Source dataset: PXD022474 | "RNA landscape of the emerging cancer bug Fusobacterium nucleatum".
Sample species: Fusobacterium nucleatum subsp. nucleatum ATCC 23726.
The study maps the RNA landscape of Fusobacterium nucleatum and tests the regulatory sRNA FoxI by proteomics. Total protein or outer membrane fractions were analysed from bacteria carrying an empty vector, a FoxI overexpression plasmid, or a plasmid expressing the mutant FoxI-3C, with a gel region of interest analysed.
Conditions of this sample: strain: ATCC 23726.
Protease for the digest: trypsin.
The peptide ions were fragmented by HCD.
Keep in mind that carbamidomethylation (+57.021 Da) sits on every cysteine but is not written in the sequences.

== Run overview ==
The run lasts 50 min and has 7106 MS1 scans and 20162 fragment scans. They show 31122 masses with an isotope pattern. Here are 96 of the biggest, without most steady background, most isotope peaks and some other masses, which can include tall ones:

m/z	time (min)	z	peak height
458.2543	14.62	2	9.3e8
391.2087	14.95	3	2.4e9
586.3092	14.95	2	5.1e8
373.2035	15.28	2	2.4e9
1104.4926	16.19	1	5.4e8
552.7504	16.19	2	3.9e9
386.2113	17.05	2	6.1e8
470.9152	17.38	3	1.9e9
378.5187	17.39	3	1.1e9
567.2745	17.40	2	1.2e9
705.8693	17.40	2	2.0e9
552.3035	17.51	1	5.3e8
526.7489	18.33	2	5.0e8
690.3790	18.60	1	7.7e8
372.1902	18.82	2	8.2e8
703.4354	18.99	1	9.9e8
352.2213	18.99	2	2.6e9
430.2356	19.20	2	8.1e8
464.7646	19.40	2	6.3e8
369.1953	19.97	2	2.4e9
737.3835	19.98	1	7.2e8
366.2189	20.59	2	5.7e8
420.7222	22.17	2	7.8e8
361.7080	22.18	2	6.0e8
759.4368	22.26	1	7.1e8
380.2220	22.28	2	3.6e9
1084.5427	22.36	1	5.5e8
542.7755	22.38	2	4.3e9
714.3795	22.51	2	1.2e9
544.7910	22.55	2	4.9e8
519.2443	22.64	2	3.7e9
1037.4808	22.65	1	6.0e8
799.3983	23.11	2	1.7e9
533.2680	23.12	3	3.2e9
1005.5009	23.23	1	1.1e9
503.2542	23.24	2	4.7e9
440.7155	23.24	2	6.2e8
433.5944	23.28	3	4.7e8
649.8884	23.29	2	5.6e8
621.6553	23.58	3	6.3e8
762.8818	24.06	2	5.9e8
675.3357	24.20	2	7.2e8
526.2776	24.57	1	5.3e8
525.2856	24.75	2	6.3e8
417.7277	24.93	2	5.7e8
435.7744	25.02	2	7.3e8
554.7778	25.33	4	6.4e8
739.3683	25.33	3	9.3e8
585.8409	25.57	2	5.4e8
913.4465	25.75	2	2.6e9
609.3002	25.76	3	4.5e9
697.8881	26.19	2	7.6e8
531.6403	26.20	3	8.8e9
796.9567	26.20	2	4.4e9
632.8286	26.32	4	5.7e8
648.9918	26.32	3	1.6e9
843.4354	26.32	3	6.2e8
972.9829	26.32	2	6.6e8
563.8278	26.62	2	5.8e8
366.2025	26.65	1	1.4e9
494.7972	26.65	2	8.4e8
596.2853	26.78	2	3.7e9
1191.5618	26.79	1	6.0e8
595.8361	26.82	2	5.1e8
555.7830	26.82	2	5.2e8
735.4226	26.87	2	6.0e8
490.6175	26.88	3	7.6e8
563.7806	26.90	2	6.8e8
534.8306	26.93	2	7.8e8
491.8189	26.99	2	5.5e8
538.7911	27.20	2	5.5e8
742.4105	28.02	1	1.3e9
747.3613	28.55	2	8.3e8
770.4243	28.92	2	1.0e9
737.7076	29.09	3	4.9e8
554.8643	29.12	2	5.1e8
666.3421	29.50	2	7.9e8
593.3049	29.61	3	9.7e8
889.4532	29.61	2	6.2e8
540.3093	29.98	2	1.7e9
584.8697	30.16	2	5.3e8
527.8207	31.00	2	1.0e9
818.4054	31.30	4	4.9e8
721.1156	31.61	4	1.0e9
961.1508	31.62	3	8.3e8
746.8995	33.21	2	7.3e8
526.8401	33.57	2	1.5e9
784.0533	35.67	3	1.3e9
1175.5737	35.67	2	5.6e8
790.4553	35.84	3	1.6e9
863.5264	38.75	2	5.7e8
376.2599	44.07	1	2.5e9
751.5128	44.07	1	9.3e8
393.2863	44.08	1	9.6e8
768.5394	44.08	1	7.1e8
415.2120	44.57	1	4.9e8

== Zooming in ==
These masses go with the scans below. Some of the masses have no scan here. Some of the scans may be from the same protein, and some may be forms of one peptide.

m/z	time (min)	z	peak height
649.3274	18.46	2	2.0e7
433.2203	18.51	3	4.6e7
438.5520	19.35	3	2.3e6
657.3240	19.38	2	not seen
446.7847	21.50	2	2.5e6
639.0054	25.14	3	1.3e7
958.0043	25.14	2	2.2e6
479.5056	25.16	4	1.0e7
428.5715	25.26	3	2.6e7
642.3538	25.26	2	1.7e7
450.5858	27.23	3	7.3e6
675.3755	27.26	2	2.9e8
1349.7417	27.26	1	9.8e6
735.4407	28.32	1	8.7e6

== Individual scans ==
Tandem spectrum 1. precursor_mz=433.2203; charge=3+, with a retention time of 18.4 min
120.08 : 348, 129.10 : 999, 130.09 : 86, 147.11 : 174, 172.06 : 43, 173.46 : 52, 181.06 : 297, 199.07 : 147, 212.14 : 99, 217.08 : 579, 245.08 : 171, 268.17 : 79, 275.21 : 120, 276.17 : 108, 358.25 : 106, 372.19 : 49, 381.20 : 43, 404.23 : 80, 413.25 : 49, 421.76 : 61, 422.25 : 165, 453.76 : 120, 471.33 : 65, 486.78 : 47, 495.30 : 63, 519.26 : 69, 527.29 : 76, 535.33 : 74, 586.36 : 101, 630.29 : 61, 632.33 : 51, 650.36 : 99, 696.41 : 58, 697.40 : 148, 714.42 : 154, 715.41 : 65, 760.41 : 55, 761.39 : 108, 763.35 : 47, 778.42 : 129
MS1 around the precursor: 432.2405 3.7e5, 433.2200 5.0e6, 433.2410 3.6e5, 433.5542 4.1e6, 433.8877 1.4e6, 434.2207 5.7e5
Sequence: DEFKQDLM(+15.99)KK (0.99)
Annotation: immonium F (120.08), y1-H2O (129.10), y1-NH3 (130.09), y1 (147.11), a2 (217.08), b2 (245.08), y4(2+) (268.17), y2 (275.21), y3-CH4SO (358.25), internal KQD (372.19), y6-NH3(2+) (381.20), y3-H2O (404.23), y7-CH4SO(2+) (421.76), y3 (422.25), y7(2+) (453.76), y4-CH4SO (471.33), y8-CH4SO(2+) (495.30), y8(2+) (527.29), y4 (535.33), y5-CH4SO (586.36), b5-H2O (630.29), y5 (650.36), y6-CH4SO (714.42), y6-H2O (760.41), y6-NH3 (761.39), y6 (778.42)

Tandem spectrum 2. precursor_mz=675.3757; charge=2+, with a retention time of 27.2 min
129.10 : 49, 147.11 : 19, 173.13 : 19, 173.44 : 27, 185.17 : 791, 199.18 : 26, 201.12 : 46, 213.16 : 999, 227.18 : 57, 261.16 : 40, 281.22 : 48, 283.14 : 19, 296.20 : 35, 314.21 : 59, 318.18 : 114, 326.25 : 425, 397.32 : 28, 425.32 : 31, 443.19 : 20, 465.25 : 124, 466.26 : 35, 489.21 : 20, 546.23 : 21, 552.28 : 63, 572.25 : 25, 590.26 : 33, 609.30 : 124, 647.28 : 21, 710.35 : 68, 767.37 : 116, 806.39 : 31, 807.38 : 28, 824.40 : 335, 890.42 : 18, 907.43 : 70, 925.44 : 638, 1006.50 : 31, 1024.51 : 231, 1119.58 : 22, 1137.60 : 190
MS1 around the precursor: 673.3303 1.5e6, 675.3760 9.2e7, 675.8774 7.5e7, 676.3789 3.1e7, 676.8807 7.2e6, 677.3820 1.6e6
Sequence: VILVTGGTGSFGNK (0.99)
Annotation: y1-H2O (129.10), y1 (147.11), internal VT-CO (173.13), a2 (185.17), internal IL-CO (199.18), internal VT (201.12), b2 (213.16), internal IL (227.18), y2 (261.16), internal LVT-H2O (296.20), internal LVT (314.21), y3 (318.18), b3 (326.25), a4 (397.32), b4 (425.32), y4 (465.25), y5 (552.28), y6 (609.30), y7 (710.35), y8 (767.37), y9-H2O (806.39), y9 (824.40), y10-H2O (907.43), y10 (925.44), y11-H2O (1006.50), y11 (1024.51), y12-H2O (1119.58), y12 (1137.60)

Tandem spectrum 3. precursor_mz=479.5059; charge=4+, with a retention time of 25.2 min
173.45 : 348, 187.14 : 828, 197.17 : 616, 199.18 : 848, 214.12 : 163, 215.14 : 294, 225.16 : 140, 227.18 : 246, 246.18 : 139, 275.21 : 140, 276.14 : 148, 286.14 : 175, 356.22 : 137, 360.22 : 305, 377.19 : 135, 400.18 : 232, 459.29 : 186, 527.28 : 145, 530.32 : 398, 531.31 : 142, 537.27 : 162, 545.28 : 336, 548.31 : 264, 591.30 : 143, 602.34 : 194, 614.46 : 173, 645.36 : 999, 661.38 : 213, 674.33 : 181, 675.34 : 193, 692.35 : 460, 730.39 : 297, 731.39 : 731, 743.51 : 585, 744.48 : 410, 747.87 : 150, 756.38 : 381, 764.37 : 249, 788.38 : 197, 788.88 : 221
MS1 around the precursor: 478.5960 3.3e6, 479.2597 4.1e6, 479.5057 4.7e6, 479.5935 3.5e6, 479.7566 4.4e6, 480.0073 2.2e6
Sequence: IIIYSRDEFKQDLM(+15.99)K (0.60) / other (0.40)
Annotation: a2 (199.18), b2 (227.18), y12-CH4SO(2+) (756.38), y12(2+) (788.38), y12(2+) M+1 (788.88)

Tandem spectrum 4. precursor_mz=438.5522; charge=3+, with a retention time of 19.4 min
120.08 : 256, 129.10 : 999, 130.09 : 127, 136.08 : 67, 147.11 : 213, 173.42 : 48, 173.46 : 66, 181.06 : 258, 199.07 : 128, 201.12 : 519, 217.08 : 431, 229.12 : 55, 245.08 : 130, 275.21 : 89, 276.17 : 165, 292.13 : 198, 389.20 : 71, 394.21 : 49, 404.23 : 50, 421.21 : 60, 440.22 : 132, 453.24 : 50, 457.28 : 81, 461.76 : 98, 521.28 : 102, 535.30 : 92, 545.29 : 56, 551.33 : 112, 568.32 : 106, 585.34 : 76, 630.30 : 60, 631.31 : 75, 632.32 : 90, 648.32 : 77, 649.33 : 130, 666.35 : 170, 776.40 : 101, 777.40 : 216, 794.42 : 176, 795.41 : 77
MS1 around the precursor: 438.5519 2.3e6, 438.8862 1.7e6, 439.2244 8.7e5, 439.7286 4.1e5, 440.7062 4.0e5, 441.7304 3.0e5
Compared with scan 1, the neutral mass is about 16.00 Da heavier. Shared peaks include that scan's b2, y1 and y2. Shifted by that mass, divided by the ion's charge: scan 1's y4 to 551.33, y4(2+) to 276.17, y5 to 666.35, y6 to 794.42, y7(2+) to 461.76.
Sequence: DEFKQDLM(+31.99)KK (0.85) / other (0.15)
Annotation: immonium F (120.08), y1-H2O (129.10), y1-NH3 (130.09), y1 (147.11), internal DL-CO (201.12), a2 (217.08), internal DL (229.12), b2 (245.08), y2 (275.21), y4(2+) (276.17), internal M(+31.99)K (292.13), y6-NH3(2+) (389.20), internal FKQ (404.23), y3-NH3 (421.21), y7-NH3(2+) (453.24), y7(2+) (461.76), y8(2+) (535.30), y4 (551.33), b5-H2O (630.30), y5-NH3 (649.33), y5 (666.35), y6-H2O (776.40), y6-NH3 (777.40), y6 (794.42)

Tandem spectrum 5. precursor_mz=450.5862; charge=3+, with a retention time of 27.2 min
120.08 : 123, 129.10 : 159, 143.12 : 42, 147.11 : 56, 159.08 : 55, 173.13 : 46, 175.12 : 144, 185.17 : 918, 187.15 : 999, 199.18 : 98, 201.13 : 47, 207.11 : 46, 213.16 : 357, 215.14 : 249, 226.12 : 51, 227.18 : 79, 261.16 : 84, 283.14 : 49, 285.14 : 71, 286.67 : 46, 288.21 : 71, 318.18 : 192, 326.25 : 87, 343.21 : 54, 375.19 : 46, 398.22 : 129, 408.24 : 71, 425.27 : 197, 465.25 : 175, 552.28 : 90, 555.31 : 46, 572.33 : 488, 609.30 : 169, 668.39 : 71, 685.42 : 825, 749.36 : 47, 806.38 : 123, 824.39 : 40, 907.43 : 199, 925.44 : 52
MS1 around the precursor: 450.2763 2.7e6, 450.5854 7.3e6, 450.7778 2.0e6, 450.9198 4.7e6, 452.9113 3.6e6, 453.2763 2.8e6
Same neutral mass as scan 2, at another charge and at about the same time. Shared peaks include scan 2's y1, y2, y3, y4, y5, y6, y9 and y10.
Sequence: VILVTGGTGSFGNK (0.99)
Annotation: immonium F (120.08), y1-H2O (129.10), y1 (147.11), internal TG (159.08), internal VT-CO (173.13), a2 (185.17), internal IL-CO (199.18), internal VT (201.13), b2 (213.16), internal IL (227.18), y2 (261.16), y3 (318.18), b3 (326.25), y8-H2O(2+) (375.19), y4 (465.25), y5 (552.28), y6 (609.30), y8-H2O (749.36), y9-H2O (806.38), y9 (824.39), y10-H2O (907.43), y10 (925.44)

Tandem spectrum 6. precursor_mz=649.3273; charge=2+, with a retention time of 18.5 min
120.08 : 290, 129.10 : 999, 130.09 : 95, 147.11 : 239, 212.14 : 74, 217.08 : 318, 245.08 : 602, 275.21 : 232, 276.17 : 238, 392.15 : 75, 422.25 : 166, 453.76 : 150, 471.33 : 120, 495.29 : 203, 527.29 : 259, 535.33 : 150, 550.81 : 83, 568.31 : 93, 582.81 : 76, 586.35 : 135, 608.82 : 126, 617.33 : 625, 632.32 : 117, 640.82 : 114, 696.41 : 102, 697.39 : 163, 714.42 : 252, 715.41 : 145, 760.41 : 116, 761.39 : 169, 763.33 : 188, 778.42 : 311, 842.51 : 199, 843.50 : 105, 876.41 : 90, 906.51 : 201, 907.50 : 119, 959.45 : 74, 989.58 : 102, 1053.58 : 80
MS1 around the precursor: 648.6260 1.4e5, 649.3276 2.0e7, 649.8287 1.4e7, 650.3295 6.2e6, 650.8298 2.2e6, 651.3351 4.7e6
The same neutral mass as scan 1, in a different charge state and at about the same time. Recurring here: scan 1's b2, y1, y2, y3, y4, y6, y7(2+) and y8(2+).
Sequence: DEFKQDLM(+15.99)KK (0.99)
Annotation: immonium F (120.08), y1-H2O (129.10), y1-NH3 (130.09), y1 (147.11), a2 (217.08), b2 (245.08), y2 (275.21), internal FK (276.17), b3 (392.15), y3 (422.25), y7(2+) (453.76), y4-CH4SO (471.33), y8-CH4SO(2+) (495.29), y8(2+) (527.29), y4 (535.33), y9-H2O(2+) (582.81), precursor-CH4SO(2+) (617.33), precursor-NH3(2+) (640.82), y6-CH4SO (714.42), y6-H2O (760.41), y6-NH3 (761.39), b6 (763.33), y6 (778.42), y7-CH4SO (842.51), b7 (876.41), y7 (906.51), b8-CH4SO (959.45), y8-CH4SO (989.58), y8 (1053.58)

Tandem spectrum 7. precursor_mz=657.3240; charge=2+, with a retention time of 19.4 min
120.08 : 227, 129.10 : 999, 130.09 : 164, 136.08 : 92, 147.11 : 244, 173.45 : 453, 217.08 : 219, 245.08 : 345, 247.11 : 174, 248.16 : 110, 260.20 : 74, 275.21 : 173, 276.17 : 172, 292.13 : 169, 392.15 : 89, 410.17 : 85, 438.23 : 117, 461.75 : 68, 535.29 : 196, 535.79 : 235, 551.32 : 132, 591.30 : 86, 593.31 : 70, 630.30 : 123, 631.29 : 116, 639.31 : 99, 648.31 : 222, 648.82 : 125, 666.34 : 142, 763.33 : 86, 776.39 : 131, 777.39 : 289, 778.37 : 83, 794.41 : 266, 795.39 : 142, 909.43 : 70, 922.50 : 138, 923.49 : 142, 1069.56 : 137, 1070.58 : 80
The same neutral mass as scan 4, in a different charge state and at about the same time. The peaks in common include that scan's b2, y1, y2, y4, y5, y6, y7(2+) and y8(2+).
Sequence: DEFKQDLM(+31.99)KK (0.90)
Annotation: immonium F (120.08), y1-H2O (129.10), y1-NH3 (130.09), y1 (147.11), a2 (217.08), b2 (245.08), y2 (275.21), internal M(+31.99)K (292.13), b3 (392.15), y3 (438.23), y7(2+) (461.75), y8(2+) (535.29), y8(2+) M+1 (535.79), y4 (551.32), y9-NH3(2+) (591.30), b5-H2O (630.30), precursor-H2O(2+) (648.31), y5 (666.34), b6 (763.33), y6-H2O (776.39), y6-NH3 (777.39), y6 (794.41), y7 (922.50), y8 (1069.56)

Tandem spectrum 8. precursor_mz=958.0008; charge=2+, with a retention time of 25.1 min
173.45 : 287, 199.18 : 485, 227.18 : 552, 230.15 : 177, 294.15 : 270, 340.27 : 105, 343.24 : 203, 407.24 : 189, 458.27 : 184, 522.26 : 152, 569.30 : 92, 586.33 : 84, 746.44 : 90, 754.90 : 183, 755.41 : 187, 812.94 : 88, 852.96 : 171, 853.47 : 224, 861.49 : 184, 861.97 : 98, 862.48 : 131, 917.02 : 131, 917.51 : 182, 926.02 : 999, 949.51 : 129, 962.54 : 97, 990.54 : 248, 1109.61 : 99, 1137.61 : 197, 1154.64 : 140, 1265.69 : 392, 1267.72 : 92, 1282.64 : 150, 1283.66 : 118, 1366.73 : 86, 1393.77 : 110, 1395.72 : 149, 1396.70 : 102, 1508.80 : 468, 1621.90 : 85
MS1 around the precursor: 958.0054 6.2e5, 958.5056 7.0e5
Sequence: IIIYSRDEFKQDLM(+15.99)K (0.99)
Annotation: a2 (199.18), b2 (227.18), y2-CH4SO (230.15), y2 (294.15), b3 (340.27), y3-CH4SO (343.24), y3 (407.24), y4-CH4SO (458.27), y4 (522.26), y5-CH4SO (586.33), b12(2+) (754.90), b12(2+) M+1 (755.41), b7 (861.49), precursor-CH4SO(2+) (926.02), precursor-NH3(2+) (949.51), a8 (962.54), b8 (990.54), a9 (1109.61), b9 (1137.61), b10 (1265.69), b11 (1393.77), b12 (1508.80), b13 (1621.90)

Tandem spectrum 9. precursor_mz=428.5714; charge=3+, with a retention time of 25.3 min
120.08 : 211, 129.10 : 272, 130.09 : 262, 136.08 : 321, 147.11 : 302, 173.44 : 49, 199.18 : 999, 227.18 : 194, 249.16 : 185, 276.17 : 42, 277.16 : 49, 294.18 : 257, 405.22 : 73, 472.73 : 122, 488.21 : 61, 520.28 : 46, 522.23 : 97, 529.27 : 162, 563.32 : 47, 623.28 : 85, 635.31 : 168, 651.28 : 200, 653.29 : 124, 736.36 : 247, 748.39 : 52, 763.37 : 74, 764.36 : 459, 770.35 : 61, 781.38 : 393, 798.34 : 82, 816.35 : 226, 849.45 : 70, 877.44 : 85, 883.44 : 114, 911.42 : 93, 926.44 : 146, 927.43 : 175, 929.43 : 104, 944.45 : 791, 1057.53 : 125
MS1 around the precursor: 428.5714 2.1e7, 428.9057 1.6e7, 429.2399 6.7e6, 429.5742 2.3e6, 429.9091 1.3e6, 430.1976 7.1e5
Sequence: IIIYSRDEFK (0.99)
Annotation: immonium F (120.08), y1-H2O (129.10), y1-NH3 (130.09), immonium Y (136.08), y1 (147.11), a2 (199.18), b2 (227.18), y2-H2O (276.17), y2-NH3 (277.16), y2 (294.18), y3-H2O (405.22), y7(2+) (472.73), internal SRDE (488.21), internal YSRD (522.23), y8(2+) (529.27), y6-H2O (763.37), y6-NH3 (764.36), y6 (781.38), y7-H2O (926.44), y7-NH3 (927.43), y7 (944.45), y8 (1057.53)

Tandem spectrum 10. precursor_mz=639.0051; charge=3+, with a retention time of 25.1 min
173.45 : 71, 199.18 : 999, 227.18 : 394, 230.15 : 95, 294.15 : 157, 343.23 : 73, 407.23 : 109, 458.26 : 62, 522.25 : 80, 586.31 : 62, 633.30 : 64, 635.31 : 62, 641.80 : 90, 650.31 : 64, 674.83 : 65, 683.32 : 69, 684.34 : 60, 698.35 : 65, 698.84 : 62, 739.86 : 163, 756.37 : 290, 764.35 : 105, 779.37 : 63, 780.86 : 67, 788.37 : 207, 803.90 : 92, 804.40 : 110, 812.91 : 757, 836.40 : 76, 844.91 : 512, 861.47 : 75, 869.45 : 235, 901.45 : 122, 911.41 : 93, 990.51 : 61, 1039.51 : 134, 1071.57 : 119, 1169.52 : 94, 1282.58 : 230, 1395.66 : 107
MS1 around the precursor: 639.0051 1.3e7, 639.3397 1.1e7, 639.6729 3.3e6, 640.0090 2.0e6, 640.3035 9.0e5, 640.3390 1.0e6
Same neutral mass as scan 8, at another charge and at about the same time. Shared peaks include that scan's b2, y2, y3 and y4.
Sequence: IIIYSRDEFKQDLM(+15.99)K (0.99)
Annotation: a2 (199.18), b2 (227.18), y2 (294.15), y3-CH4SO (343.23), y3 (407.23), y4-CH4SO (458.26), y4 (522.25), y5-CH4SO (586.31), y5 (650.31), y12-CH4SO(2+) (756.37), y12-H2O(2+) (779.37), y12(2+) (788.37), y13-CH4SO(2+) (812.91), y13-NH3(2+) (836.40), y13(2+) (844.91), b7 (861.47), y14-CH4SO(2+) (869.45), y14(2+) (901.45), b8 (990.51), y11-NH3 (1395.66)

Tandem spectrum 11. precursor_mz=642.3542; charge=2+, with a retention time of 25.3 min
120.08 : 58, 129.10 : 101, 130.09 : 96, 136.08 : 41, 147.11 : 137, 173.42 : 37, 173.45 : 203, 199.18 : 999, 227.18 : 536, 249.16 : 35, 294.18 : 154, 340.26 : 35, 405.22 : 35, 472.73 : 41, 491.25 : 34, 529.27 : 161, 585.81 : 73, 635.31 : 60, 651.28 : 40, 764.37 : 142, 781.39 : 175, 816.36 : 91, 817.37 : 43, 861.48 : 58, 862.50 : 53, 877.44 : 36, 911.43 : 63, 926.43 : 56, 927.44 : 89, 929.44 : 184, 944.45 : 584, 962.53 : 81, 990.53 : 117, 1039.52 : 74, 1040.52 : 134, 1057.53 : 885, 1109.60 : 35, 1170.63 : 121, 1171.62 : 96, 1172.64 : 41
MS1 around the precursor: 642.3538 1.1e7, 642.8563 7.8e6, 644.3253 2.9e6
Same neutral mass as scan 9, at another charge and at about the same time. Shared peaks include scan 9's b2, y1, y2, y6, y7, y7(2+), y8 and y8(2+).
Sequence: IIIYSRDEFK (0.99)
Annotation: immonium F (120.08), y1-H2O (129.10), y1-NH3 (130.09), immonium Y (136.08), y1 (147.11), a2 (199.18), b2 (227.18), y2 (294.18), b3 (340.26), y3-H2O (405.22), y7(2+) (472.73), y8(2+) (529.27), y9(2+) (585.81), y6-NH3 (764.37), y6 (781.39), b7 (861.48), y7-H2O (926.43), y7 (944.45), a8 (962.53), b8 (990.53), y8-H2O (1039.52), y8-NH3 (1040.52), y8 (1057.53), y9 (1170.63)

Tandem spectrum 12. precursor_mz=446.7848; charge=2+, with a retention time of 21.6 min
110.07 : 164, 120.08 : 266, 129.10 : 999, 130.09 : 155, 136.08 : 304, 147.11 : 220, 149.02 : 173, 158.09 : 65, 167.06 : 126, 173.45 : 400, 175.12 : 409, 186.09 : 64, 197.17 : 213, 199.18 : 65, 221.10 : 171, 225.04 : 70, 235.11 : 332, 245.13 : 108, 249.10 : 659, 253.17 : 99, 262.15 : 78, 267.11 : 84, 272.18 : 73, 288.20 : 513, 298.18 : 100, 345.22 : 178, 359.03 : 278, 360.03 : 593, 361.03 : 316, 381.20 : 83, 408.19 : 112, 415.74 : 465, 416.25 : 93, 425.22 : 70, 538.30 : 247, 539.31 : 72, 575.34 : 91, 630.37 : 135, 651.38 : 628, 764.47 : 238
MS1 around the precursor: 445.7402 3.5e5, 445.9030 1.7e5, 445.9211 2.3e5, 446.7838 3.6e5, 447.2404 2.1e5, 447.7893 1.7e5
Sequence: KIIIYSR (0.99)
Annotation: immonium Y (136.08), y1-NH3 (158.09), y1 (175.12), y2-NH3 (245.13), y2 (262.15), y3-NH3 (408.19), y3 (425.22), y4 (538.30), y5 (651.38), y6 (764.47)

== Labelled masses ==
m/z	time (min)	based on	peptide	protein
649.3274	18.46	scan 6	DEFKQDLM(+15.99)KK	pseB
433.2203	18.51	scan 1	DEFKQDLM(+15.99)KK	pseB
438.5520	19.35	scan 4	DEFKQDLM(+31.99)KK	pseB
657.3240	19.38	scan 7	DEFKQDLM(+31.99)KK	pseB
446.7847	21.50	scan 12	KIIIYSR	pseB
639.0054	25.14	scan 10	IIIYSRDEFKQDLM(+15.99)K	pseB
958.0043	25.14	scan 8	IIIYSRDEFKQDLM(+15.99)K	pseB
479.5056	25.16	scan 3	IIIYSRDEFKQDLM(+15.99)K (uncertain)	pseB, if the peptide is right
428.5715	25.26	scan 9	IIIYSRDEFK	pseB
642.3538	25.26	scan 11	IIIYSRDEFK	pseB
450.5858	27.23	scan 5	VILVTGGTGSFGNK	pseB
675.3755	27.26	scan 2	VILVTGGTGSFGNK	pseB
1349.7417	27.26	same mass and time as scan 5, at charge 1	VILVTGGTGSFGNK	pseB
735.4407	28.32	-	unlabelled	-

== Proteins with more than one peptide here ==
- Scans 1, 2, 4, 5, 6, 7, 8, 9, 10, 11 and 12: 5 peptides of UDP-N-acetylglucosamine 4,6-dehydratase (pseB, D5RFG3). These scans cover residues 6-19 and 32-48 of its 336 residues. Scan 3 may belong here too.